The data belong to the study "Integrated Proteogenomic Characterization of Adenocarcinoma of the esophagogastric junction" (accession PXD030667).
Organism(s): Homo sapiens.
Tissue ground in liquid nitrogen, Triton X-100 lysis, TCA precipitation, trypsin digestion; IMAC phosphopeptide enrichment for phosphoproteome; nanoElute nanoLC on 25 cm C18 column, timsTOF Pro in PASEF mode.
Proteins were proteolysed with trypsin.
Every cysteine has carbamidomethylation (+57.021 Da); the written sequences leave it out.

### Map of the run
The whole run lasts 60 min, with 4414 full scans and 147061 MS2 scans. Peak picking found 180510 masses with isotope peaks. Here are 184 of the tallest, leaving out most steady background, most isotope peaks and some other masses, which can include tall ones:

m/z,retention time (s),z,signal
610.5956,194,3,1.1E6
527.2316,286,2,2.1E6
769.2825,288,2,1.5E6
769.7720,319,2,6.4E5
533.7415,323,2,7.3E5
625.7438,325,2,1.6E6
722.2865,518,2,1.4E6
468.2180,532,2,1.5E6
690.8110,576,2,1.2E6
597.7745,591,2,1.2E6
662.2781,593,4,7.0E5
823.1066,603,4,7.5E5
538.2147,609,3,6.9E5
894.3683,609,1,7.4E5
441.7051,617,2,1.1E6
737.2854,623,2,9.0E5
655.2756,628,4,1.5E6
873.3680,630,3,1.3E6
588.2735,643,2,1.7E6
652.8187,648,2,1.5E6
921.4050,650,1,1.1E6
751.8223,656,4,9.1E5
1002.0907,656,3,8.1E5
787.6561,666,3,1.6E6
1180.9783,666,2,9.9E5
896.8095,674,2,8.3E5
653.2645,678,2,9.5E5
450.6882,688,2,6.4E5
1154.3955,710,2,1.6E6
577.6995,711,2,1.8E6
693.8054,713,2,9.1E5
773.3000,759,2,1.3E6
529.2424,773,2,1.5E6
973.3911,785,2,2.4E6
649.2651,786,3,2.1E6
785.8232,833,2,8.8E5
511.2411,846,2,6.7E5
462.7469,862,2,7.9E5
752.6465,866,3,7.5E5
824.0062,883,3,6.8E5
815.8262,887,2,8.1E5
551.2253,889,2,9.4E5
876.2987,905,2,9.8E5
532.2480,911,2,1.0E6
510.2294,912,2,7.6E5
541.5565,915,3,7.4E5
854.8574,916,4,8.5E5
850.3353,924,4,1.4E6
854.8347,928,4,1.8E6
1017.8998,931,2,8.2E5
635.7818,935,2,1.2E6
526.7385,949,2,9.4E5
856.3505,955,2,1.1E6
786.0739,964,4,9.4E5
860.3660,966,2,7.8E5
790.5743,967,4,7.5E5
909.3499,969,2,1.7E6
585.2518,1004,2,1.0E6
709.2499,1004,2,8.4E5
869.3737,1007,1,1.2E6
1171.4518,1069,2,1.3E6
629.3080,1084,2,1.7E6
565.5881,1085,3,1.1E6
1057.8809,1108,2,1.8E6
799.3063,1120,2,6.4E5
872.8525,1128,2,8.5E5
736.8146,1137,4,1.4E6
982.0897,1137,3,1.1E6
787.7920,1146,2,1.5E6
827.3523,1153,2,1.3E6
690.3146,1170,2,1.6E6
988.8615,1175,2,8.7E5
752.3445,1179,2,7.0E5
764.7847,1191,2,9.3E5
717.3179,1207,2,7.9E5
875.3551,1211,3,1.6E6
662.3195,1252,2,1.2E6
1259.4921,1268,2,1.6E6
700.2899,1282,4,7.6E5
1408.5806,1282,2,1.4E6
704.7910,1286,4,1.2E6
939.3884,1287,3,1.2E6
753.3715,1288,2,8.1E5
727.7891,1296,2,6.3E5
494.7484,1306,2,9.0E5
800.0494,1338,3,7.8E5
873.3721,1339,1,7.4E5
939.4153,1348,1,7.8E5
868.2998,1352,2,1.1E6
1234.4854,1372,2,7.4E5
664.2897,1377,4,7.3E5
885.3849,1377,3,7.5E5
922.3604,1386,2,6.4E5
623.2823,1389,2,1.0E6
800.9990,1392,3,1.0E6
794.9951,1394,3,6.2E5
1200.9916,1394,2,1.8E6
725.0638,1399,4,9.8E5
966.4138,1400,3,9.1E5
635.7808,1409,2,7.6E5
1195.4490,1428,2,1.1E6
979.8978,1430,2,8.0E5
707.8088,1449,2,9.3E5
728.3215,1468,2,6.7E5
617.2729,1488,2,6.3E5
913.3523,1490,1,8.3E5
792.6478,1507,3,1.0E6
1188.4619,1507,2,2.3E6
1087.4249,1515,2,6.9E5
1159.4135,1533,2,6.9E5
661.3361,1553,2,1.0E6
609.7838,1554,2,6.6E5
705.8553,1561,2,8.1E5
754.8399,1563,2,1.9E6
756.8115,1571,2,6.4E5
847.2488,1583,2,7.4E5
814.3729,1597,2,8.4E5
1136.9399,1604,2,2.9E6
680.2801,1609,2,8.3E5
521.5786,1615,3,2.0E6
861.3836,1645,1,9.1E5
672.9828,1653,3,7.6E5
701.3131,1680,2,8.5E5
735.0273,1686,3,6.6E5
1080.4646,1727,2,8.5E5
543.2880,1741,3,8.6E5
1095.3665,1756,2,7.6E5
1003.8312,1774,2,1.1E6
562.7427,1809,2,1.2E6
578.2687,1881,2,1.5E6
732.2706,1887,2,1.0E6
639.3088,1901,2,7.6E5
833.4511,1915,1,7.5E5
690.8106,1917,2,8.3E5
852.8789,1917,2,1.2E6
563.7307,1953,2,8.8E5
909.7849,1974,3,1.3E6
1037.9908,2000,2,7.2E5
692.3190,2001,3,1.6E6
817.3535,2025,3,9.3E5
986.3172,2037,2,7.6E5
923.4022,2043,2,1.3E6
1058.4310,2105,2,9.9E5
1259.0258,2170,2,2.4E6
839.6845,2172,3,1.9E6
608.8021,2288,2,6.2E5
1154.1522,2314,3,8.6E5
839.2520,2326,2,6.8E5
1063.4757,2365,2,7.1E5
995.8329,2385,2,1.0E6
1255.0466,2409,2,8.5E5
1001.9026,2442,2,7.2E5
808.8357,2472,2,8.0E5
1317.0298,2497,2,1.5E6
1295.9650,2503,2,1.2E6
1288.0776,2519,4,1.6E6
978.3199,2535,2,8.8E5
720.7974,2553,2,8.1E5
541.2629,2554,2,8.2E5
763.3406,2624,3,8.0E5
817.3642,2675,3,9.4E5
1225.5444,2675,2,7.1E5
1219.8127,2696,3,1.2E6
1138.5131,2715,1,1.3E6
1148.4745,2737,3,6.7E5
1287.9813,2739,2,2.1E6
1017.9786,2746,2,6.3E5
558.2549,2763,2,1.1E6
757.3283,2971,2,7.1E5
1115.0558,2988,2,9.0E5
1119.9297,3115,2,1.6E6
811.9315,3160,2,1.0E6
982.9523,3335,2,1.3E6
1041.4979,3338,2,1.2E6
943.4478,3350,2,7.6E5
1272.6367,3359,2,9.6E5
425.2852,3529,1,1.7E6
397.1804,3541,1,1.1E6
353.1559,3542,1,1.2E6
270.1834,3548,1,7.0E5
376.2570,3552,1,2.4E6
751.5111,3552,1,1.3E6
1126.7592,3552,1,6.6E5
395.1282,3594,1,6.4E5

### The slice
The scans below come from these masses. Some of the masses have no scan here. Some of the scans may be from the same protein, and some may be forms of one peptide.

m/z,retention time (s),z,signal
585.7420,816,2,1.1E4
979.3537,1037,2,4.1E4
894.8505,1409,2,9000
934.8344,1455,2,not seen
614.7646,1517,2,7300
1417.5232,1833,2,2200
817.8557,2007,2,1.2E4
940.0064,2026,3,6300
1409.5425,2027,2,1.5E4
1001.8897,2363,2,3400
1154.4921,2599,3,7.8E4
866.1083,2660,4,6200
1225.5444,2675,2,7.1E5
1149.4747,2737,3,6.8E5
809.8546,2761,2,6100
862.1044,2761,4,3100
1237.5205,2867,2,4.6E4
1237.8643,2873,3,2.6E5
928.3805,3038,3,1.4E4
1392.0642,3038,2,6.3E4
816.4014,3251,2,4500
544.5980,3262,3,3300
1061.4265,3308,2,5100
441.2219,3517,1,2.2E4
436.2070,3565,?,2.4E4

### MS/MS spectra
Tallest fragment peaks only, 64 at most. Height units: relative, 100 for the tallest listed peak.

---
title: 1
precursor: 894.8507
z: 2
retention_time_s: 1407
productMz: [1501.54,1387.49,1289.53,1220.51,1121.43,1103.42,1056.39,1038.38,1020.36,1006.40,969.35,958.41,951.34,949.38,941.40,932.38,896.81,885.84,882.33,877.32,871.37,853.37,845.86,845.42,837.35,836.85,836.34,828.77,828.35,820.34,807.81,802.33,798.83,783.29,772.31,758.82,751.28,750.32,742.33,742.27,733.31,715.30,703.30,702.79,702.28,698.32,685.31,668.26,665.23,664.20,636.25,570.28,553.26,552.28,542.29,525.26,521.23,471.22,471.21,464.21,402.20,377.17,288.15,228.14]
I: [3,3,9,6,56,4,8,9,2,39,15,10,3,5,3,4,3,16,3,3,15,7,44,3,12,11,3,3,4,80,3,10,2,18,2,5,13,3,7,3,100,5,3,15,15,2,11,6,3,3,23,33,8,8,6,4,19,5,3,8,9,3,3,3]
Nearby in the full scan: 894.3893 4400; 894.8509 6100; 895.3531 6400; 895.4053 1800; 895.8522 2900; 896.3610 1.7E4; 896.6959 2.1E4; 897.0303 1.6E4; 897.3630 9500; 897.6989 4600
Peptide candidates:
1. SSINS(ph)VDGESPN(deam)GSSDR (high)
Source protein: TBC1 domain family member 23 (TBC1D23, Q9NUY8)
Interpreted peaks:
* 377.17 = y(3)+
* 402.20 = b(4)+
* 464.21 = y(4)+
* 471.22 = b(5)-H3PO4+
* 521.23 = y(5)+
* 570.28 = b(6)-H3PO4+
* 636.25 = y(6)+
* 668.26 = b(6)+
* 685.31 = b(7)-H3PO4+
* 702.28 = y(14)-H3PO4++
* 702.79 = y(14)-H3PO4++ iso1
* 715.30 = y(7)-H2O+
* 733.31 = y(7)+
* 742.27 = y(14)-H2O++
* 742.33 = b(8)-H3PO4+
* 751.28 = y(14)++
* 758.82 = y(15)-H3PO4++
* 783.29 = b(7)+
* 802.33 = y(8)-H2O+
* 807.81 = y(15)++
* 820.34 = y(8)+
* 845.86 = precursor-H3PO4++
* 871.37 = b(9)-H3PO4+
* 885.84 = precursor-H2O++
* 949.38 = y(9)+
* 951.34 = b(9)-H2O+
* 958.41 = b(10)-H3PO4+
* 969.35 = b(9)+
* 1006.40 = y(10)+
* 1038.38 = b(10)-H2O+
* 1056.39 = b(10)+
* 1103.42 = y(11)-H2O+
* 1121.43 = y(11)+
* 1220.51 = y(12)+
* 1289.53 = y(13)-H3PO4+
* 1387.49 = y(13)+
* 1501.54 = y(14)+

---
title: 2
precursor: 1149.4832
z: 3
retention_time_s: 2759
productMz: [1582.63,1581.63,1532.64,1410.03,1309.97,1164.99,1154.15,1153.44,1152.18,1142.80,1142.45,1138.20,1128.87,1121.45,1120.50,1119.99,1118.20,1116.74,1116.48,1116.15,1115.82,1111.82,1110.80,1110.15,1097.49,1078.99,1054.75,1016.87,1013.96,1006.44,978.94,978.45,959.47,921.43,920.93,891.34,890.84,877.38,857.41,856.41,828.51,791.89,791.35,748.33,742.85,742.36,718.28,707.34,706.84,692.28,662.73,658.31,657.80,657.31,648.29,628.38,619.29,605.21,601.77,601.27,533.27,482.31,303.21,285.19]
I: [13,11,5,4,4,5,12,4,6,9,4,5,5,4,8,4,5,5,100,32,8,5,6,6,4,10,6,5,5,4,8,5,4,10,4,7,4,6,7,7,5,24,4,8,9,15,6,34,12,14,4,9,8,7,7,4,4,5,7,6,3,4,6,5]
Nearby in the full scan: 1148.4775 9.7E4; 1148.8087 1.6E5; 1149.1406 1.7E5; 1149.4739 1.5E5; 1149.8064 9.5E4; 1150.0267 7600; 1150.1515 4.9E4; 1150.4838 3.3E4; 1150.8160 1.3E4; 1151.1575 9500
Peptide candidates:
1. GVKPVFSIGDEEEYDTDEIDSSSMS(ph)DDDRK via the M+1 peak (very low)
2. GVKPVFSIGDEEEYDTDEIDSSS(ph)MSDDDRK via the M+1 peak (very low)
3. GVKPVFSIGDEEEYDTDEIDS(ph)SSMSDDDRK via the M+1 peak (very low)
4. GVKPVFSIGDEEEYDTDEIDSS(ph)SMSDDDRK via the M+1 peak (very low)
Source protein: TBC1 domain family member 23 (TBC1D23, Q9NUY8)
Interpreted peaks for the first candidate:
* 285.19 = b(3)+
* 303.21 = y(2)+
* 533.27 = y(4)+
* 628.38 = b(6)+
* 648.29 = y(5)+
* 718.28 = y(12)++
* 828.51 = b(8)+
* 890.84 = y(15)++
* 891.34 = y(15)++ iso1
* 1116.48 = precursor-H3PO4+++
* 1119.99 = b(20)++
* 1120.50 = b(20)++ iso1
* 1581.63 = y(14)-H3PO4+
* 1582.63 = y(14)-H3PO4+ iso1

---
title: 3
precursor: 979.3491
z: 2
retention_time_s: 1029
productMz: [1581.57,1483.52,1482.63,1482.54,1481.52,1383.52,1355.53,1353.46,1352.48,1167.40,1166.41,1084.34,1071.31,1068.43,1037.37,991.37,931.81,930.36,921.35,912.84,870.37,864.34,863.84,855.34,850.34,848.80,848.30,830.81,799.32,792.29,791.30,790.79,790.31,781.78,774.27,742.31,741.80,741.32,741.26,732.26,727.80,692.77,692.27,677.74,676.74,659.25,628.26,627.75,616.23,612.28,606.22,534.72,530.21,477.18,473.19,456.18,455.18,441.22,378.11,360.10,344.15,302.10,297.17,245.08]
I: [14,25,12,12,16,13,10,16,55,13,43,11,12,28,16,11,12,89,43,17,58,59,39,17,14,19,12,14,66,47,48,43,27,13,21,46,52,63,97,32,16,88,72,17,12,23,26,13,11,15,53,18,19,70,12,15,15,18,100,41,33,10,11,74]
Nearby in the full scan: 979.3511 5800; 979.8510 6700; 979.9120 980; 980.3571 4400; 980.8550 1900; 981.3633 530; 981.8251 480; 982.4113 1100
Peptide candidates: no reliable match

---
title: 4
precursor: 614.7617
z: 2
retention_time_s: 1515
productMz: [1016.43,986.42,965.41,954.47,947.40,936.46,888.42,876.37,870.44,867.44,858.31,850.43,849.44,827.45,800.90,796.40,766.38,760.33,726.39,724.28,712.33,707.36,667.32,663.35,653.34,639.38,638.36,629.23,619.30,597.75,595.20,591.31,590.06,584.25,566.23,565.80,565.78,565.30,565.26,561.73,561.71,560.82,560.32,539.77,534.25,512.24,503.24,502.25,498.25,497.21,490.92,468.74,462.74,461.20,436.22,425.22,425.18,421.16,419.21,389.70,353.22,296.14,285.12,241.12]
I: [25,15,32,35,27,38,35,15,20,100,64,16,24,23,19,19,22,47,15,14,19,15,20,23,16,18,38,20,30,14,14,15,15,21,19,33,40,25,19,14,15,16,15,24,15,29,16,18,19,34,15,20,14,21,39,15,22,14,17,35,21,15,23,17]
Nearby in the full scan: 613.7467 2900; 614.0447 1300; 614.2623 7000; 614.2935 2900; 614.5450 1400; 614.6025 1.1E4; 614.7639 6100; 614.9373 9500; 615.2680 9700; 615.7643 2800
Peptide candidates:
1. ELKPMAS(ph)GASSA (very high)
Source protein: Choline transporter-like protein 1 (SLC44A1, Q8WWI5)
Interpreted peaks:
* 353.22 = b(3)-H2O+
* 461.20 = y(6)-H3PO4+
* 561.73 = b(11)-NH3++
* 565.78 = precursor-H3PO4++
* 653.34 = b(6)-NH3+
* 760.33 = y(9)-H3PO4+
* 796.40 = b(8)-H3PO4+
* 858.31 = y(9)+
* 867.44 = b(9)-H3PO4+
* 876.37 = b(8)-H2O+
* 888.42 = y(10)-H3PO4+
* 947.40 = b(9)-H2O+
* 954.47 = b(10)-H3PO4+
* 965.41 = b(9)+
* 986.42 = y(10)+

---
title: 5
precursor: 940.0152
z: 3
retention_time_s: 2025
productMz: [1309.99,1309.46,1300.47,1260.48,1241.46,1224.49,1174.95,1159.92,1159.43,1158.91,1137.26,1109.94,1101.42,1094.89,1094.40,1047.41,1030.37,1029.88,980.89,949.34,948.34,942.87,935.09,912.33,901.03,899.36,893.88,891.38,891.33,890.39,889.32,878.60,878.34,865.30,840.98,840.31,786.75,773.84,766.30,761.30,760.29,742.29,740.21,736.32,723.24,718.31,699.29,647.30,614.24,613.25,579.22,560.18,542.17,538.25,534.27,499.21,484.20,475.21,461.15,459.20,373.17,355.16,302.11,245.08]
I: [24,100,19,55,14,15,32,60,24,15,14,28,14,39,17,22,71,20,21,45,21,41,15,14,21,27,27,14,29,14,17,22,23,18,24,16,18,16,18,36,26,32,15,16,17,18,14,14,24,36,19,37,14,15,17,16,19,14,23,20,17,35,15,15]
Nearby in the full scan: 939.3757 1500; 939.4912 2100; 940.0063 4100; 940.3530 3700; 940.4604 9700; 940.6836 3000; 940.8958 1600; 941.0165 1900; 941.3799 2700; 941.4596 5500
Peptide candidates:
1. SIGDEEEYDTDEIDSSSMS(ph)DDDRK (very low)
2. SIGDEEEYDTDEIDS(ph)SSMSDDDRK (very low)
3. SIGDEEEYDTDEIDSSS(ph)MSDDDRK (very low)
4. SIGDEEEYDTDEIDSS(ph)SMSDDDRK (very low)
Source protein: TBC1 domain family member 23 (TBC1D23, Q9NUY8)
Interpreted peaks for the first candidate:
* 355.16 = b(4)-H2O+
* 373.17 = b(4)+
* 461.15 = internal-DTDE
* 484.20 = b(5)-H2O+
* 613.25 = b(6)-H2O+
* 742.29 = b(7)-H2O+
* 760.29 = b(7)+
* 840.31 = y(14)++
* 899.36 = y(16)-H3PO4++
* 948.34 = y(16)++
* 980.89 = y(17)-H3PO4++
* 1029.88 = y(17)++
* 1094.40 = y(18)++
* 1109.94 = y(19)-H3PO4++
* 1158.91 = y(19)++
* 1224.49 = y(11)-H3PO4+
* 1260.48 = y(22)-H3PO4++
* 1300.47 = y(22)-H2O++
* 1309.46 = y(22)++

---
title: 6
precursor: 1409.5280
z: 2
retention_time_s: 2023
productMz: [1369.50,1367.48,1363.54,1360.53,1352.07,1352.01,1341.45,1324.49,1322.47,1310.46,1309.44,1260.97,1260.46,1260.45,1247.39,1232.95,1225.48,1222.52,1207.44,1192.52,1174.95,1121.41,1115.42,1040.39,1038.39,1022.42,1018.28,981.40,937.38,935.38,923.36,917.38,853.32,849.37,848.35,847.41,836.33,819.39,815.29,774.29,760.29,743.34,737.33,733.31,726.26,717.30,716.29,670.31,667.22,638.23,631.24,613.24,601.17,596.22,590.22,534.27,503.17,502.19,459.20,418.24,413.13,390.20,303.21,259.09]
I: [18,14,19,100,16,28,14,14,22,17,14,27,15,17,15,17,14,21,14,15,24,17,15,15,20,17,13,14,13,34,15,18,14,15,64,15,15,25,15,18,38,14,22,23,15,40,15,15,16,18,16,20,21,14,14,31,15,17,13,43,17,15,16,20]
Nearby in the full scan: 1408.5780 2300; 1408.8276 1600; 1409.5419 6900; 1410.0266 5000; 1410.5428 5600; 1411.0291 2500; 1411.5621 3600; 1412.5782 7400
Peptide candidates:
1. SIGDEEEYDTDEIDSSSMS(ph)DDDRK (very high)
Source protein: TBC1 domain family member 23 (TBC1D23, Q9NUY8)
Interpreted peaks:
* 259.09 = internal-EE
* 303.21 = y(2)+
* 418.24 = y(3)+
* 459.20 = internal-TDEI
* 502.19 = internal-DDDR
* 613.24 = b(6)-H2O+
* 631.24 = b(6)+
* 717.30 = y(6)-H3PO4+
* 760.29 = b(7)+
* 774.29 = y(13)-NH3++
* 815.29 = y(6)+
* 848.35 = y(7)-H3PO4+
* 923.36 = b(8)+
* 935.38 = y(8)-H3PO4+
* 1022.42 = y(9)-H3PO4+
* 1038.39 = b(9)+
* 1121.41 = b(10)-H2O+
* 1207.44 = y(10)+
* 1260.46 = y(22)-H3PO4++
* 1260.97 = y(22)-H3PO4++ iso1
* 1309.44 = y(22)++
* 1322.47 = y(11)+
* 1360.53 = precursor-H3PO4++

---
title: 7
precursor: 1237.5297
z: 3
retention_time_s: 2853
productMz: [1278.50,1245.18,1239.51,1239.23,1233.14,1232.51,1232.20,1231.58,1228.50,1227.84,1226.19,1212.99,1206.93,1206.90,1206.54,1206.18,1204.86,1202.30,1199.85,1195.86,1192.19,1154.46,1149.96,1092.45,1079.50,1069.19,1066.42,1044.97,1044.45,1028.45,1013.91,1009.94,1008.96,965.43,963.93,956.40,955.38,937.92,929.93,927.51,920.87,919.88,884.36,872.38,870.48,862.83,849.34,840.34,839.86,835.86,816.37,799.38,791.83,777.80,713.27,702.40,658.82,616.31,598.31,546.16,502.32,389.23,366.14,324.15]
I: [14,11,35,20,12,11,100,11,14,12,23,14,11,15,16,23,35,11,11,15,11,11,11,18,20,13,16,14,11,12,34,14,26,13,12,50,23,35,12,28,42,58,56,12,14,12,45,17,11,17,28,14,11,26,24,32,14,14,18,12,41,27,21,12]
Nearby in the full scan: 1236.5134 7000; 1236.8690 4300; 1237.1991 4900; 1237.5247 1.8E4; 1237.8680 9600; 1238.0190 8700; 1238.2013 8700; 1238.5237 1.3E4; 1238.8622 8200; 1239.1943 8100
Peptide candidates:
1. RPQFS(ph)PTGDCQAEAAAAANGTGGEEDDGPAAELLEK (moderate)
2. RPQFSPT(ph)GDCQAEAAAAANGTGGEEDDGPAAELLEK (very low)
Source protein: HEAT repeat-containing protein 3 (HEATR3, Q7Z4Q2)
Interpreted peaks for the first candidate:
* 389.23 = y(3)+
* 502.32 = y(4)+
* 598.31 = b(5)-H3PO4+
* 702.40 = y(6)+
* 713.27 = b(12)++
* 777.80 = b(13)++
* 835.86 = y(17)-NH3++
* 840.34 = b(15)-NH3++
* 870.48 = y(8)+
* 884.36 = b(16)++
* 919.88 = b(17)++
* 927.51 = y(9)+
* 955.38 = b(18)++
* 963.93 = y(20)-NH3++
* 1066.42 = b(9)+
* 1204.86 = precursor-H3PO4+++
* 1212.99 = b(24)++
* 1228.50 = b(25)-H3PO4++

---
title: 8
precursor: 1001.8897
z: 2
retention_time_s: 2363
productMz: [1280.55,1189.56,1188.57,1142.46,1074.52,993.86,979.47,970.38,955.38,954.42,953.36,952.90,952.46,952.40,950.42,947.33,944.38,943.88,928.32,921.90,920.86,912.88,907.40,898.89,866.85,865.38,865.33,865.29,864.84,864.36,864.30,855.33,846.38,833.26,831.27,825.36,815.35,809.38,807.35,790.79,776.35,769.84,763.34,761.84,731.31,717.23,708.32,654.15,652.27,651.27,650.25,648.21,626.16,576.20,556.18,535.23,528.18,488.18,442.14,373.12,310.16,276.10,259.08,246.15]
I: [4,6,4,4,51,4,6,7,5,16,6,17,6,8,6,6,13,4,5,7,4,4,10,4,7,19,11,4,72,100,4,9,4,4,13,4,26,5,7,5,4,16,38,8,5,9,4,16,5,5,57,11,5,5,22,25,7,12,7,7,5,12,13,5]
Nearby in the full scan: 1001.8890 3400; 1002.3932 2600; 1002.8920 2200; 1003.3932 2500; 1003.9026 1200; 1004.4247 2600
Peptide candidates:
1. M(ox)QPDCS(ph)NPLTLDECAR (very high)
Source protein: Tuftelin-interacting protein 11 (TFIP11, Q9UBB9)
Interpreted peaks:
* 246.15 = y(2)+
* 259.08 = b(2)-NH3+
* 276.10 = b(2)+
* 373.12 = internal-PDC
* 488.18 = b(4)+
* 535.23 = y(4)+
* 648.21 = b(5)+
* 650.25 = y(5)+
* 654.15 = internal-PDCS(ph)N
* 717.23 = b(6)-H3PO4+
* 763.34 = y(6)+
* 815.35 = y(14)-H3PO4++
* 831.27 = b(7)-H3PO4+
* 846.38 = y(7)-H2O+
* 855.33 = y(14)-H2O++
* 928.32 = b(8)-H3PO4+
* 952.90 = precursor-H3PO4++
* 1074.52 = y(9)+
* 1142.46 = b(10)-H3PO4+
* 1188.57 = y(10)+

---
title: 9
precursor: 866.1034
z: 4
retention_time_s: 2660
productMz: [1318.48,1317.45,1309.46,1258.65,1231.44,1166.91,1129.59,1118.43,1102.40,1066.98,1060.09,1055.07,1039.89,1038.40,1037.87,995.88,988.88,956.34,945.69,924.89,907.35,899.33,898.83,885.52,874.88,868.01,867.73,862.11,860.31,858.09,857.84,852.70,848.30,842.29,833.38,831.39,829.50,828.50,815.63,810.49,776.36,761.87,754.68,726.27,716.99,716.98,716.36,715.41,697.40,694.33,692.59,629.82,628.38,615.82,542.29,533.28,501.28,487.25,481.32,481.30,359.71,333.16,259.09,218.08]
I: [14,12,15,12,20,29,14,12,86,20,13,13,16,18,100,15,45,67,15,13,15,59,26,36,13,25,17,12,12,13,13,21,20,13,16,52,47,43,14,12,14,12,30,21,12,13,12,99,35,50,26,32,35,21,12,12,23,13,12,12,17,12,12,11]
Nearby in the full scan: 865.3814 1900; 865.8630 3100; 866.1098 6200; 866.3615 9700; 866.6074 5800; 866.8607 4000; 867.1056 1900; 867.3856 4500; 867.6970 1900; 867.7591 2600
Peptide candidates:
1. GVKPVFSIGDEEEYDTDEIDSSSM(ox)S(ph)DDDRK (very low)
2. GVKPVFSIGDEEEYDTDEIDSS(ph)SM(ox)SDDDRK (very low)
3. GVKPVFSIGDEEEYDTDEIDSSS(ph)M(ox)SDDDRK (very low)
4. GVKPVFSIGDEEEYDTDEIDS(ph)SSM(ox)SDDDRK (very low)
Source protein: TBC1 domain family member 23 (TBC1D23, Q9NUY8)
Interpreted peaks for the first candidate:
* 481.32 = b(5)+
* 628.38 = b(6)+
* 629.82 = b(12)++
* 694.33 = b(13)++
* 697.40 = b(7)-H2O+
* 715.41 = b(7)+
* 726.27 = y(12)++
* 810.49 = b(8)-H2O+
* 828.50 = b(8)+
* 833.38 = b(15)++
* 848.30 = y(14)++
* 885.52 = b(9)+
* 898.83 = y(15)++
* 907.35 = y(16)-H3PO4++
* 956.34 = y(16)++
* 988.88 = y(17)-H3PO4++
* 1037.87 = y(17)++
* 1038.40 = y(9)-H3PO4+
* 1102.40 = y(18)++
* 1129.59 = b(11)+
* 1166.91 = y(19)++
* 1231.44 = y(20)++
* 1258.65 = b(12)+
* 1317.45 = y(22)++

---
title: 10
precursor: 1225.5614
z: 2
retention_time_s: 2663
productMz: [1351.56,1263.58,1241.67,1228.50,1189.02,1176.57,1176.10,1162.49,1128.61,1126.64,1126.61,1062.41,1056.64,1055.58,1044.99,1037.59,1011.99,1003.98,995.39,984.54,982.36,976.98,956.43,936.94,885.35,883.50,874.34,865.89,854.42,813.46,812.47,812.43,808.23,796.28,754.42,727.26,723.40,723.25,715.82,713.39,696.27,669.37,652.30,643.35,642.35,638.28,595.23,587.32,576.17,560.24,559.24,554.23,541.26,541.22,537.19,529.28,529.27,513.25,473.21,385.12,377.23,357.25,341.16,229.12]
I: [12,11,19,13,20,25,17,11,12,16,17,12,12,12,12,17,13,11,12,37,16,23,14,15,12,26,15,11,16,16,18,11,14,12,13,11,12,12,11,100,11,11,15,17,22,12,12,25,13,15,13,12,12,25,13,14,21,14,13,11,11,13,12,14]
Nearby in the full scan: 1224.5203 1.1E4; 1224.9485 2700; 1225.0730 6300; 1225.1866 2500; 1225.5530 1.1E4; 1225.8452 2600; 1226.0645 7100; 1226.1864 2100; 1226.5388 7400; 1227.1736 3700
Peptide candidates:
1. ASTAS(ph)PCNNNINAATAVALQEPR (moderate)
2. AS(ph)TASPCNNNINAATAVALQEPR (very low)
3. AST(ph)ASPCNNNINAATAVALQEPR (very low)
Source protein: La-related protein 4 (LARP4, Q71RC2)
Interpreted peaks for the first candidate:
* 529.28 = y(4)+
* 642.35 = y(5)+
* 713.39 = y(6)+
* 812.47 = y(7)+
* 883.50 = y(8)+
* 885.35 = b(9)-H3PO4+
* 976.98 = y(18)++
* 984.54 = y(9)+
* 1037.59 = y(10)-H2O+
* 1055.58 = y(10)+
* 1126.61 = y(11)+
* 1176.57 = precursor-H3PO4++

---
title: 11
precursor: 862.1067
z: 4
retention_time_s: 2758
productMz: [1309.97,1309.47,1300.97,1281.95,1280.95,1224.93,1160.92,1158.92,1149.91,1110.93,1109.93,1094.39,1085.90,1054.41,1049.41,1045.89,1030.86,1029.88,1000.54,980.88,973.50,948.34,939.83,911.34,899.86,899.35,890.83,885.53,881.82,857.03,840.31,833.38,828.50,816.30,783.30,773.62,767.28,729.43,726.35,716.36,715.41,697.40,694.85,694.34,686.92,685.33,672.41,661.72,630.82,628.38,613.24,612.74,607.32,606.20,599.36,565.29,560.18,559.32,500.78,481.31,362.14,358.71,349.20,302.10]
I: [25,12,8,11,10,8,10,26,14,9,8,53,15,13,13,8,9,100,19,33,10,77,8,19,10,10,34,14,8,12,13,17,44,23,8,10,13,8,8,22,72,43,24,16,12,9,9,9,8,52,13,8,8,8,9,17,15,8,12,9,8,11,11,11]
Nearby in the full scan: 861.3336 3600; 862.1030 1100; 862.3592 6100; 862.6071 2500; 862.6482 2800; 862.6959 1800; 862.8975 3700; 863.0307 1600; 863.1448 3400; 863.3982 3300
Peptide candidates:
1. GVKPVFSIGDEEEYDTDEIDSSSMS(ph)DDDRK (very low)
2. GVKPVFSIGDEEEYDTDEIDSSS(ph)MSDDDRK (very low)
3. GVKPVFSIGDEEEYDTDEIDS(ph)SSMSDDDRK (very low)
4. GVKPVFSIGDEEEYDTDEIDSS(ph)SMSDDDRK (very low)
Source protein: TBC1 domain family member 23 (TBC1D23, Q9NUY8)
Interpreted peaks for the first candidate:
* 302.10 = internal-GDE
* 349.20 = b(7)-H2O++
* 481.31 = b(5)+
* 500.78 = b(10)++
* 565.29 = b(11)++
* 612.74 = y(11)-H3PO4++
* 628.38 = b(6)+
* 661.72 = y(11)++
* 685.33 = b(13)-H2O++
* 686.92 = y(17)+++
* 694.34 = b(13)++
* 694.85 = b(13)++ iso1
* 697.40 = b(7)-H2O+
* 715.41 = b(7)+
* 828.50 = b(8)+
* 833.38 = b(15)++
* 840.31 = y(14)++
* 881.82 = y(15)-H2O++
* 885.53 = b(9)+
* 890.83 = y(15)++
* 899.35 = y(16)-H3PO4++
* 939.83 = y(16)-NH3++
* 948.34 = y(16)++
* 980.88 = y(17)-H3PO4++
* 1000.54 = b(10)+
* 1029.88 = y(17)++
* 1054.41 = y(27)+++
* 1085.90 = y(18)-NH3++
* 1094.39 = y(18)++
* 1109.93 = y(19)-H3PO4++
* 1149.91 = y(19)-H2O++
* 1158.92 = y(19)++
* 1280.95 = y(21)++
* 1300.97 = y(22)-NH3++
* 1309.47 = y(22)++
* 1309.97 = y(22)++ iso1

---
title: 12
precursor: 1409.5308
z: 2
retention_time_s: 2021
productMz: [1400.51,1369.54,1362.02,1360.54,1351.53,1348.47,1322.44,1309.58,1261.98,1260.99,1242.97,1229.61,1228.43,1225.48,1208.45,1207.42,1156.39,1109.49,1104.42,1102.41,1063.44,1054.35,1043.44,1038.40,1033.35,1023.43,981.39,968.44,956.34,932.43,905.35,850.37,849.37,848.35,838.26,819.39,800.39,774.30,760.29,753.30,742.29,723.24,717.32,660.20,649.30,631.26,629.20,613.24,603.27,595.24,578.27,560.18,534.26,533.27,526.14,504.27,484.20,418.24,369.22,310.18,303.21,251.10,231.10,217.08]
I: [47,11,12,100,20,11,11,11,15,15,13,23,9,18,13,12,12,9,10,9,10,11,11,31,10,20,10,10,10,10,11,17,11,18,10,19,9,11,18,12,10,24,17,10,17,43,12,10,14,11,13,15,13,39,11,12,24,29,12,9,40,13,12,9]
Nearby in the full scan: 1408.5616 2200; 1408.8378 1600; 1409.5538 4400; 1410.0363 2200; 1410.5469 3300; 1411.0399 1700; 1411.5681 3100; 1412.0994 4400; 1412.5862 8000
Same precursor as scan 6 and at about the same time. The peaks in common include that scan's b(6)+, b(7)+, b(9)+, y(2)+, y(3)+ and y(10)+.
Peptide candidates:
1. SIGDEEEYDTDEIDSSSMS(ph)DDDRK (moderate)
2. SIGDEEEYDTDEIDSSS(ph)MSDDDRK (very low)
Source protein: TBC1 domain family member 23 (TBC1D23, Q9NUY8)
Interpreted peaks for the first candidate:
* 217.08 = internal-DT
* 303.21 = y(2)+
* 418.24 = y(3)+
* 484.20 = b(5)-H2O+
* 533.27 = y(4)+
* 613.24 = b(6)-H2O+
* 631.26 = b(6)+
* 717.32 = y(6)-H3PO4+
* 742.29 = b(7)-H2O+
* 760.29 = b(7)+
* 848.35 = y(7)-H3PO4+
* 905.35 = b(8)-H2O+
* 1033.35 = y(8)+
* 1038.40 = b(9)+
* 1207.42 = y(10)+
* 1322.44 = y(11)+
* 1360.54 = precursor-H3PO4++
* 1400.51 = precursor-H2O++

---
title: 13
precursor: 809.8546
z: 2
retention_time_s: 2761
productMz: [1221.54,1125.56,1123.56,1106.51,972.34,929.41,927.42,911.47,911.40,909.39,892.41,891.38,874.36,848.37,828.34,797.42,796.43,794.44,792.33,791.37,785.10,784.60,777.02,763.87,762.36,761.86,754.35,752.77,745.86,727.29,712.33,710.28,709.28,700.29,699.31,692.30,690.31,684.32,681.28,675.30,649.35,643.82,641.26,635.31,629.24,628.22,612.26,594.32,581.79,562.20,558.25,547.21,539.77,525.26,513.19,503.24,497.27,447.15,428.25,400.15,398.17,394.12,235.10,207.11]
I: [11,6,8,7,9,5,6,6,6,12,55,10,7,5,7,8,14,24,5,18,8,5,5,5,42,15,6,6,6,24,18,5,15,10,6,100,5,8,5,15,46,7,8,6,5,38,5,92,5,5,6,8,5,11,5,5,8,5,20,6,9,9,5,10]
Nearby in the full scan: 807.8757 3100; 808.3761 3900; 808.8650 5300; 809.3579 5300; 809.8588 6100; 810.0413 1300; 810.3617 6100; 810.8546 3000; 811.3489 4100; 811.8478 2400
Peptide candidates:
1. SFYDDVTVPS(ph)PPSK (high)
Source protein: RNA N(6)-adenosine-methyltransferase METTL16 (METTL16, Q86W50)
Interpreted peaks:
* 207.11 = a(2)+
* 235.10 = b(2)+
* 394.12 = internal-YDD
* 398.17 = b(3)+
* 428.25 = y(4)+
* 497.27 = y(5)-H3PO4+
* 513.19 = b(4)+
* 594.32 = y(6)-H3PO4+
* 628.22 = b(5)+
* 643.82 = y(12)-H3PO4++
* 692.30 = y(6)+
* 709.28 = b(6)-H2O+
* 727.29 = b(6)+
* 791.37 = y(7)+
* 794.44 = y(8)-H3PO4+
* 828.34 = b(7)+
* 892.41 = y(8)+
* 909.39 = b(8)-H2O+
* 927.42 = b(8)+
* 1106.51 = y(10)+
* 1123.56 = y(11)-H3PO4+
* 1221.54 = y(11)+

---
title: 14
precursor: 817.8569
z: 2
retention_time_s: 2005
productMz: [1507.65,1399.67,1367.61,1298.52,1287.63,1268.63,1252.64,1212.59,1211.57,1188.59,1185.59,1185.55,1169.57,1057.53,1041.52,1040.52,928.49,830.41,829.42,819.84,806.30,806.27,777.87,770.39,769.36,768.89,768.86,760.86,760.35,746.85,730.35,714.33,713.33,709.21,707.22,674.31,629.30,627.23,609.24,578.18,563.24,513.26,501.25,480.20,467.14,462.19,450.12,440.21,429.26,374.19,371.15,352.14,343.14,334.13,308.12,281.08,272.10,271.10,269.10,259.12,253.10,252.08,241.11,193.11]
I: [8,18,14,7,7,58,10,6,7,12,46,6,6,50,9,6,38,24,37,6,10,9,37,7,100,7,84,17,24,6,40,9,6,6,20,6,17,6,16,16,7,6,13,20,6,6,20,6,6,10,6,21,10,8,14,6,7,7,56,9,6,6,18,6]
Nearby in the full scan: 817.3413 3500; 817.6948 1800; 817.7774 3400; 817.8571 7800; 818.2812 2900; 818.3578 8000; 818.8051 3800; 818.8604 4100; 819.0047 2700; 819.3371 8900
Peptide candidates:
1. HMT(ph)QEVVTQYYR (very high)
Source protein: Serine/threonine-protein kinase NLK (NLK, Q9UBE8)
Interpreted peaks:
* 241.11 = a(2)+
* 269.10 = b(2)+
* 352.14 = b(3)-H3PO4+
* 450.12 = b(3)+
* 480.20 = b(4)-H3PO4+
* 501.25 = y(3)+
* 578.18 = b(4)+
* 609.24 = b(5)-H3PO4+
* 629.30 = y(4)+
* 707.22 = b(5)+
* 713.33 = y(5)-NH3+
* 730.35 = y(5)+
* 768.86 = precursor-H3PO4++
* 769.36 = precursor-H3PO4++ iso1
* 806.30 = b(6)+
* 829.42 = y(6)+
* 928.49 = y(7)+
* 1040.52 = y(8)-NH3+
* 1057.53 = y(8)+
* 1185.59 = y(9)+
* 1268.63 = y(10)-H3PO4+
* 1399.67 = y(11)-H3PO4+

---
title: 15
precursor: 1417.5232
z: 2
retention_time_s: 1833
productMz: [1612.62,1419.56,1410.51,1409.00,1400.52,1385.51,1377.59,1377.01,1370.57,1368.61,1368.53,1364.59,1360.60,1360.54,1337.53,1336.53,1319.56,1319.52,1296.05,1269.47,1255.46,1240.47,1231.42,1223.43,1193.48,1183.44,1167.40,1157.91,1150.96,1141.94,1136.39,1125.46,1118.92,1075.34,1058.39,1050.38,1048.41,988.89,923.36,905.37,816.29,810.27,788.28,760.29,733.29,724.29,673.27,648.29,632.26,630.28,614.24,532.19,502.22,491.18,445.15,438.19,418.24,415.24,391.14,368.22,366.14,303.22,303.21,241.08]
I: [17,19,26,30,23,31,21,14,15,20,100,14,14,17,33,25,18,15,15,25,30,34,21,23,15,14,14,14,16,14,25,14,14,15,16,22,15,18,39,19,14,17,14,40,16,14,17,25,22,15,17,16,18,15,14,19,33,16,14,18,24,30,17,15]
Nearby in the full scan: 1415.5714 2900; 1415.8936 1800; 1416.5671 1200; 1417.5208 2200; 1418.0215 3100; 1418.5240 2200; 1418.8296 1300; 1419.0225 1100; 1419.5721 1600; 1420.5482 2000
Compared with scan 6, this peptide measures about 15.99 Da heavier. Shared peaks include that scan's b(7)+, b(8)+, y(2)+ and y(3)+. Shifted by that mass: that scan's y(10)+ to 1223.43.
Peptide candidates:
1. SIGDEEEYDTDEIDSSSM(ox)S(ph)DDDRK (low)
2. SIGDEEEYDTDEIDSSS(ph)M(ox)SDDDRK (very low)
3. SIGDEEEYDTDEIDSS(ph)SM(ox)SDDDRK (very low)
Source protein: TBC1 domain family member 23 (TBC1D23, Q9NUY8), if the peptide is right
Interpreted peaks for the first candidate:
* 303.22 = y(2)+
* 418.24 = y(3)+
* 502.22 = b(5)+
* 630.28 = y(5)-H2O+
* 648.29 = y(5)+
* 760.29 = b(7)+
* 923.36 = b(8)+
* 988.89 = y(17)-H3PO4++
* 1125.46 = y(10)-H3PO4+
* 1136.39 = y(9)+
* 1157.91 = y(19)-H2O++
* 1223.43 = y(10)+
* 1231.42 = y(20)++
* 1240.47 = y(11)-H3PO4+
* 1368.53 = precursor-H3PO4++
* 1385.51 = precursor-CH4SO++
* 1409.00 = precursor-NH3++

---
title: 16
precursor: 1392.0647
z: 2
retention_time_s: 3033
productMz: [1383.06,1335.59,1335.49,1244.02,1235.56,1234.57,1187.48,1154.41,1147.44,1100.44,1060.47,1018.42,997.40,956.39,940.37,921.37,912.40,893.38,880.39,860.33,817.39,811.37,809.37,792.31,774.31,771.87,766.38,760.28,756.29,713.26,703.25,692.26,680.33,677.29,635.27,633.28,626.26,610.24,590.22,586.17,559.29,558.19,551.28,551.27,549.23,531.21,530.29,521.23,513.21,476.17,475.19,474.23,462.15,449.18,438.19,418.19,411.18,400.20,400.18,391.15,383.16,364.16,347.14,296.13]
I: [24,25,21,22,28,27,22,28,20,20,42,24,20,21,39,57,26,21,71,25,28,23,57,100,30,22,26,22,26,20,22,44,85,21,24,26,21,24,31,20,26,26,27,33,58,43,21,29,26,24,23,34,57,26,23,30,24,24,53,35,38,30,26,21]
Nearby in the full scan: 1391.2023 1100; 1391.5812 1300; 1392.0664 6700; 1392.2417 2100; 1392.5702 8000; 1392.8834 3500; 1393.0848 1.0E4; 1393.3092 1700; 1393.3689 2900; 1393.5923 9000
Peptide candidates:
1. TTQSMQDFPVVDS(ph)EEEAEEEFQK (high)
Source protein: Tuftelin-interacting protein 11 (TFIP11, Q9UBB9)
Interpreted peaks:
* 400.18 = b(4)-H2O+
* 418.19 = b(4)+
* 475.19 = internal-QSMQ
* 531.21 = b(5)-H2O+
* 549.23 = b(5)+
* 551.28 = y(4)+
* 677.29 = b(6)+
* 680.33 = y(5)+
* 774.31 = b(7)-H2O+
* 792.31 = b(7)+
* 809.37 = y(6)+
* 880.39 = y(7)+
* 921.37 = b(8)-H2O+
* 1018.42 = b(9)-H2O+
* 1234.57 = b(11)+
* 1235.56 = b(11)+ iso1
* 1383.06 = precursor-H2O++

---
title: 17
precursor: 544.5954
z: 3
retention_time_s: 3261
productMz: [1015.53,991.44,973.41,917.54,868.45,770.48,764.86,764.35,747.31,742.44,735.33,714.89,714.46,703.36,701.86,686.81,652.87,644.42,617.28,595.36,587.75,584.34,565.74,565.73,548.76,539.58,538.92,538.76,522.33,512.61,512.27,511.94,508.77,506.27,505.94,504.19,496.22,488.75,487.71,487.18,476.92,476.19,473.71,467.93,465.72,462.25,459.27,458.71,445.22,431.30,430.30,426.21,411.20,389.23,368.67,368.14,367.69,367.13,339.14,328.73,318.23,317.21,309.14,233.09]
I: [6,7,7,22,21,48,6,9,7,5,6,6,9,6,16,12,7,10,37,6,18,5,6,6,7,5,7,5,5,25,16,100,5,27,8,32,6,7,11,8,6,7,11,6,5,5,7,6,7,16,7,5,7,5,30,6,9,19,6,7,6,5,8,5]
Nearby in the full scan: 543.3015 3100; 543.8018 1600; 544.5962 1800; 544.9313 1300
Peptide candidates:
1. DNHHLFGS(ph)TLLGIK (moderate)
2. DNHHLFGST(ph)LLGIK (very low)
Source protein: TBC1 domain family member 23 (TBC1D23, Q9NUY8)
Interpreted peaks for the first candidate:
* 309.14 = b(5)++
* 339.14 = a(3)+
* 367.13 = b(3)+
* 411.20 = b(7)++
* 426.21 = y(8)-NH3++
* 430.30 = y(4)+
* 459.27 = y(9)-H3PO4++
* 496.22 = b(9)-H3PO4++
* 504.19 = b(4)+
* 511.94 = precursor-H3PO4+++
* 538.92 = precursor-NH3+++
* 584.34 = y(11)-H3PO4++
* 617.28 = b(5)+
* 644.42 = y(6)+
* 652.87 = y(12)-H3PO4++
* 686.81 = b(12)++
* 701.86 = y(12)++
* 747.31 = b(6)-NH3+
* 764.35 = b(6)+
* 770.48 = y(8)-H3PO4+
* 868.45 = y(8)+
* 917.54 = y(9)-H3PO4+
* 991.44 = b(9)-H3PO4+
* 1015.53 = y(9)+

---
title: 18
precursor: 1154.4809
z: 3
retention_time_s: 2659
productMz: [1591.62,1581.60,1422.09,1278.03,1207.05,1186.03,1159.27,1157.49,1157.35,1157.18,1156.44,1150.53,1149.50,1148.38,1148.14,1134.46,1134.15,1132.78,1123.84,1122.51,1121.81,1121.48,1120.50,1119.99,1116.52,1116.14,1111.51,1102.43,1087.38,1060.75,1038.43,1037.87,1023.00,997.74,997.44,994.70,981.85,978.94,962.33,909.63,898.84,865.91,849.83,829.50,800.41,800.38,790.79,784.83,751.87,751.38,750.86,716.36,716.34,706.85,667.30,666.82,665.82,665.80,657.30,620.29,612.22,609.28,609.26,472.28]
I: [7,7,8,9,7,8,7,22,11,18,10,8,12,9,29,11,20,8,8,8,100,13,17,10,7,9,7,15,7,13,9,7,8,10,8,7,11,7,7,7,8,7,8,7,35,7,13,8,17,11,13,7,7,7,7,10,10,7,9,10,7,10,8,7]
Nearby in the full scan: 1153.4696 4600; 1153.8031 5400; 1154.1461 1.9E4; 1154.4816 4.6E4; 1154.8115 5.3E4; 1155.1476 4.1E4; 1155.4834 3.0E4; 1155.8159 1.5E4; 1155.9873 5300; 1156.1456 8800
Peptide candidates:
1. CGSGPVHISGQHLVAVEEDAES(ph)EDEEEEDVK via the M+1 peak (low)
2. GVKPVFSIGDEEEYDTDEIDSSSM(ox)S(ph)DDDRK (very low)
Source protein: Nucleophosmin (NPM1, P06748), if the peptide is right
Interpreted peaks for the first candidate:
* 609.28 = b(12)++
* 657.30 = b(13)-NH3++
* 665.82 = b(13)++
* 706.85 = b(14)-NH3++
* 750.86 = b(15)++
* 800.41 = b(16)++
* 1121.48 = precursor-H3PO4+++
* 1121.81 = precursor-H3PO4+++ iso1
* 1148.14 = precursor-H2O+++
* 1186.03 = b(23)-H3PO4++
* 1278.03 = y(23)-H3PO4++

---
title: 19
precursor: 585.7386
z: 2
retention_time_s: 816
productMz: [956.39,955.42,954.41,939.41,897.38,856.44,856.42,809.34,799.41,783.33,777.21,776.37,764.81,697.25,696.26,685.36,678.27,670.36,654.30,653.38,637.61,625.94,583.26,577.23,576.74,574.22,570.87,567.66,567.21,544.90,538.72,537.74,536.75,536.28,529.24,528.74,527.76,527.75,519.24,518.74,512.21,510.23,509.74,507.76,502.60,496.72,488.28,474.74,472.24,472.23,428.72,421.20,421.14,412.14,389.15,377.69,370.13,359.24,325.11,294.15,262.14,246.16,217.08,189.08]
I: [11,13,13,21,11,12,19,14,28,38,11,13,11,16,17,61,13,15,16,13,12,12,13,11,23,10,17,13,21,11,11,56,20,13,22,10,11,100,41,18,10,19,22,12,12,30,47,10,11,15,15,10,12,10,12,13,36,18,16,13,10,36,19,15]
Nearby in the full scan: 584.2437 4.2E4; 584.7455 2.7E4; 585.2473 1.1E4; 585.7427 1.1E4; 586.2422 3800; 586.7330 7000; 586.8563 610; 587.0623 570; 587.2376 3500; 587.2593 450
Peptide candidates:
1. ESGNS(ph)QELAR (very high)
Source protein: RNA N(6)-adenosine-methyltransferase METTL16 (METTL16, Q86W50)
Interpreted peaks:
* 189.08 = a(2)+
* 246.16 = y(2)+
* 359.24 = y(3)+
* 370.13 = b(4)-H2O+
* 428.72 = y(8)-H3PO4++
* 472.23 = y(9)-H3PO4++
* 488.28 = y(4)+
* 512.21 = y(9)-H2O++
* 536.75 = precursor-H3PO4++
* 576.74 = precursor-H2O++
* 577.23 = precursor-NH3++
* 685.36 = y(6)-H3PO4+
* 783.33 = y(6)+
* 799.41 = y(7)-H3PO4+
* 856.42 = y(8)-H3PO4+
* 897.38 = y(7)+
* 954.41 = y(8)+
* 955.42 = y(8)+ iso1

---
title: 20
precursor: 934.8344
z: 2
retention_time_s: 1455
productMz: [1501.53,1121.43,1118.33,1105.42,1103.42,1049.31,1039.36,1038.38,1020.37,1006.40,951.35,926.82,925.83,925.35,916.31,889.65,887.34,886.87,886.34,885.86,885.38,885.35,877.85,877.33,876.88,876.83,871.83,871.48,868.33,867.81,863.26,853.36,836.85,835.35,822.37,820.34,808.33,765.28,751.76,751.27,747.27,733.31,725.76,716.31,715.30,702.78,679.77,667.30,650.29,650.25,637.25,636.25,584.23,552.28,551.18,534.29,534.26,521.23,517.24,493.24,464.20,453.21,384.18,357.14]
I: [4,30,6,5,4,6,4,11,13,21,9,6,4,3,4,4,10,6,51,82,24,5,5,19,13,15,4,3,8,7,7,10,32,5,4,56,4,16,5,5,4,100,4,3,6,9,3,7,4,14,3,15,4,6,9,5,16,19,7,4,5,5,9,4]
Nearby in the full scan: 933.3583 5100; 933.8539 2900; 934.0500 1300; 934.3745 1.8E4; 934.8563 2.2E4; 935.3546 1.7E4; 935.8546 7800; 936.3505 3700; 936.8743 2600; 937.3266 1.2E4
Relative to scan 1, the neutral mass is about 79.97 Da heavier. The peaks in common include that scan's y(5)+, y(6)+, y(7)+, y(8)+, y(10)+, y(11)+, y(14)+ and y(14)++. Moved by the same mass: that scan's b(7)+ to 863.26, b(9)+ to 1049.31.
Peptide candidates:
1. S(ph)SINS(ph)VDGESPN(deam)GSSDR (high)
Source protein: TBC1 domain family member 23 (TBC1D23, Q9NUY8)
Interpreted peaks:
* 384.18 = b(4)-H3PO4+
* 464.20 = y(4)+
* 521.23 = y(5)+
* 551.18 = b(5)-H3PO4+
* 636.25 = y(6)+
* 650.25 = b(6)-H3PO4+
* 715.30 = y(7)-H2O+
* 733.31 = y(7)+
* 751.27 = y(14)++
* 765.28 = b(7)-H3PO4+
* 820.34 = y(8)+
* 863.26 = b(7)+
* 925.83 = precursor-H2O++
* 951.35 = b(9)-H3PO4+
* 1006.40 = y(10)+
* 1038.38 = b(10)-H3PO4+
* 1049.31 = b(9)+
* 1103.42 = y(11)-H2O+
* 1118.33 = b(10)-H2O+
* 1121.43 = y(11)+
* 1501.53 = y(14)+

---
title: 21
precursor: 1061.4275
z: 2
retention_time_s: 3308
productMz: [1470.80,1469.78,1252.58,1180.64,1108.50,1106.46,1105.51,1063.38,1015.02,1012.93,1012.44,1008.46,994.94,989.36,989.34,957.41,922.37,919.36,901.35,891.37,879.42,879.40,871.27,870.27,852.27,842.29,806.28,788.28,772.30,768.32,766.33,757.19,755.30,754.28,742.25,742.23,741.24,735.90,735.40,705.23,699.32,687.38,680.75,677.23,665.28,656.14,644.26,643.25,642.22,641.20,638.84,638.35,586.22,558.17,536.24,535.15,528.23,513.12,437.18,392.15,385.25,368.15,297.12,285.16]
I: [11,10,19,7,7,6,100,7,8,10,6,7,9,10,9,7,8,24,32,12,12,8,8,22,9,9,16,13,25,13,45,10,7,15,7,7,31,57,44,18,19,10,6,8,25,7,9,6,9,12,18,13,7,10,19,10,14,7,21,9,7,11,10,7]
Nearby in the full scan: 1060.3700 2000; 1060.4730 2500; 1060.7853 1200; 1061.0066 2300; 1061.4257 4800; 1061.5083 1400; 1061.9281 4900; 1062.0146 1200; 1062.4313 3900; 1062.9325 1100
Peptide candidates:
1. LTDS(ph)EDEFPEITEEMEK (moderate)
2. LT(ph)DSEDEFPEITEEMEK (very low)
Source protein: Sentrin-specific protease 1 (SENP1, Q9P0U3)
Interpreted peaks for the first candidate:
* 392.15 = internal-DEF
* 513.12 = internal-TDS(ph)E
* 528.23 = b(5)-H3PO4+
* 536.24 = y(4)+
* 665.28 = y(5)+
* 699.32 = internal-PEITEE
* 741.24 = b(6)+
* 766.33 = y(6)+
* 772.30 = b(7)-H3PO4+
* 852.27 = b(7)-H2O+
* 870.27 = b(7)+
* 879.42 = y(7)+
* 919.36 = b(8)-H3PO4+
* 1008.46 = y(8)+
* 1012.44 = precursor-H3PO4++
* 1012.93 = precursor-H3PO4++ iso1
* 1105.51 = y(9)+
* 1252.58 = y(10)+

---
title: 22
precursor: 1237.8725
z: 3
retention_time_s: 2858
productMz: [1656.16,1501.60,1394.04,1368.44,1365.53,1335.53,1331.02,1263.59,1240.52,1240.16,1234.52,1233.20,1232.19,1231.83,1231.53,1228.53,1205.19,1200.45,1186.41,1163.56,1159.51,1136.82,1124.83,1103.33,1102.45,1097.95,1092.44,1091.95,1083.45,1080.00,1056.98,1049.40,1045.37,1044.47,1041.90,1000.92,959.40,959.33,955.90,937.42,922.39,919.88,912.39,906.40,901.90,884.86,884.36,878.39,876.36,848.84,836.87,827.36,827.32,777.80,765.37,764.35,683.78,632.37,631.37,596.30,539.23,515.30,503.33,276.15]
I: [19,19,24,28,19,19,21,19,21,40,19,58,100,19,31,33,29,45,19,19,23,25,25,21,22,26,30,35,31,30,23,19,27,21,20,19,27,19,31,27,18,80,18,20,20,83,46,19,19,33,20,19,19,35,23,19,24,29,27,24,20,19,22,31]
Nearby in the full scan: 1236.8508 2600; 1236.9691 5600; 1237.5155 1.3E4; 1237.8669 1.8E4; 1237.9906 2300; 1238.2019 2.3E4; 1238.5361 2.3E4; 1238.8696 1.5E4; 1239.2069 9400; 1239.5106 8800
Peptide candidates:
1. RPQFS(ph)PTGDCQAEAAAAANGTGGEEDDGPAAELLEK via the M+1 peak (very low)
Source protein: HEAT repeat-containing protein 3 (HEATR3, Q7Z4Q2), if the peptide is right
Interpreted peaks:
* 276.15 = y(2)+
* 631.37 = y(5)+
* 632.37 = y(5)+ iso1
* 764.35 = b(14)-H3PO4++
* 777.80 = b(13)++
* 848.84 = b(15)++
* 876.36 = b(7)-H2O+
* 884.36 = b(16)++
* 884.86 = b(16)++ iso1
* 906.40 = b(18)-H3PO4++
* 919.88 = b(17)++
* 1049.40 = b(9)-NH3+
* 1228.53 = b(25)-H3PO4++
* 1231.53 = precursor-H2O+++
* 1656.16 = y(33)-H2O++

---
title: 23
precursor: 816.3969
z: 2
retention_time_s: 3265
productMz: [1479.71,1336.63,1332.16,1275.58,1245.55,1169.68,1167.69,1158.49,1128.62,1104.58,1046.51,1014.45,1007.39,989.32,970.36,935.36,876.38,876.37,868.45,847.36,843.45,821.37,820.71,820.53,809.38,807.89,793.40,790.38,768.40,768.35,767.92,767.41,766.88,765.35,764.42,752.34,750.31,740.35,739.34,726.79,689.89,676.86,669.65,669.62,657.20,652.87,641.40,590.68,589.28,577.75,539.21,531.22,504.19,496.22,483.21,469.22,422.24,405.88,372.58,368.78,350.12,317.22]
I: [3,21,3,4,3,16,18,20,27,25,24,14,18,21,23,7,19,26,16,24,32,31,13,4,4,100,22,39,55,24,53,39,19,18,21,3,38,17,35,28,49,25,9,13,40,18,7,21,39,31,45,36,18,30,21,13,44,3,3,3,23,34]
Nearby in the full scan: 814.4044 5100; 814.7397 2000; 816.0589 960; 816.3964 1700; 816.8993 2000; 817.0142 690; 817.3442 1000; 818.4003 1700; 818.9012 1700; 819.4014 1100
Peptide candidates:
1. DNHHLFGS(ph)TLLGIK (moderate)
2. DNHHLFGST(ph)LLGIK (very low)
Source protein: TBC1 domain family member 23 (TBC1D23, Q9NUY8)
Interpreted peaks for the first candidate:
* 317.22 = y(3)+
* 496.22 = b(9)-H3PO4++
* 504.19 = b(4)+
* 652.87 = y(12)-H3PO4++
* 767.41 = precursor-H3PO4++
* 767.92 = precursor-H3PO4++ iso1
* 807.89 = precursor-NH3++
* 821.37 = b(7)+
* 868.45 = y(8)+
* 970.36 = b(8)-H2O+
* 1128.62 = y(10)+
* 1167.69 = y(11)-H3PO4+

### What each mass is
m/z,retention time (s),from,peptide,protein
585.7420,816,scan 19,ESGNS(ph)QELAR,METTL16
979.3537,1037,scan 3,no label,-
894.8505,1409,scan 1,SSINS(ph)VDGESPN(deam)GSSDR,TBC1D23
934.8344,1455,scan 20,S(ph)SINS(ph)VDGESPN(deam)GSSDR,TBC1D23
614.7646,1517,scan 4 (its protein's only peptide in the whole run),ELKPMAS(ph)GASSA,SLC44A1 (rests on one peptide)
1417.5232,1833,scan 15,SIGDEEEYDTDEIDSSSM(ox)S(ph)DDDRK (uncertain),"TBC1D23, if the peptide is right"
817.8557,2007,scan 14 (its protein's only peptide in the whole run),HMT(ph)QEVVTQYYR,NLK (rests on one peptide)
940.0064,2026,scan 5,SIGDEEEYDTDEIDSSSMS(ph)DDDRK (site uncertain),TBC1D23
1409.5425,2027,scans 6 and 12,SIGDEEEYDTDEIDSSSMS(ph)DDDRK,TBC1D23
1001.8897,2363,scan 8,M(ox)QPDCS(ph)NPLTLDECAR,TFIP11
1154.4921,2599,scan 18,CGSGPVHISGQHLVAVEEDAES(ph)EDEEEEDVK via the M+1 peak (only a guess),"NPM1, if the peptide is right"
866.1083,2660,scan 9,GVKPVFSIGDEEEYDTDEIDSSSM(ox)S(ph)DDDRK (site uncertain),TBC1D23
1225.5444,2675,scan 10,ASTAS(ph)PCNNNINAATAVALQEPR (site uncertain),LARP4
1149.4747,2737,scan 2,GVKPVFSIGDEEEYDTDEIDSSSMS(ph)DDDRK via the M+1 peak (site uncertain),TBC1D23
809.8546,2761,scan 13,SFYDDVTVPS(ph)PPSK,METTL16
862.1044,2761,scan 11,GVKPVFSIGDEEEYDTDEIDSSSMS(ph)DDDRK (site uncertain),TBC1D23
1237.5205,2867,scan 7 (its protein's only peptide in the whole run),RPQFS(ph)PTGDCQAEAAAAANGTGGEEDDGPAAELLEK (site uncertain),HEATR3 (rests on one peptide)
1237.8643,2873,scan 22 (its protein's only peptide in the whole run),RPQFS(ph)PTGDCQAEAAAAANGTGGEEDDGPAAELLEK via the M+1 peak (only a guess),"HEATR3, if the peptide is right (rests on one peptide)"
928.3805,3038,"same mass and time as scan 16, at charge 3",TTQSMQDFPVVDS(ph)EEEAEEEFQK,TFIP11
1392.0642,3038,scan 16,TTQSMQDFPVVDS(ph)EEEAEEEFQK,TFIP11
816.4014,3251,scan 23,DNHHLFGS(ph)TLLGIK (site uncertain),TBC1D23
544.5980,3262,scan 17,DNHHLFGS(ph)TLLGIK (site uncertain),TBC1D23
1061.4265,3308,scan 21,LTDS(ph)EDEFPEITEEMEK (site uncertain),SENP1
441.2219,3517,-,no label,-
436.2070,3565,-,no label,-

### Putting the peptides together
- Scans 1, 2, 5, 6, 9, 11, 12, 17, 20 and 23: 4 peptides of TBC1 domain family member 23 (TBC1D23, Q9NUY8). These scans cover residues 293-306, 465-481 and 547-576 of its 699 residues. Scan 15 may belong here too.
- Scans 8 and 16: 2 peptides of Tuftelin-interacting protein 11 (TFIP11, Q9UBB9). These scans cover residues 198-220 and 387-402 of its 837 residues.
- Scans 13 and 19: 2 peptides of RNA N(6)-adenosine-methyltransferase METTL16 (METTL16, Q86W50). These scans cover residues 288-301 and 415-424 of its 562 residues.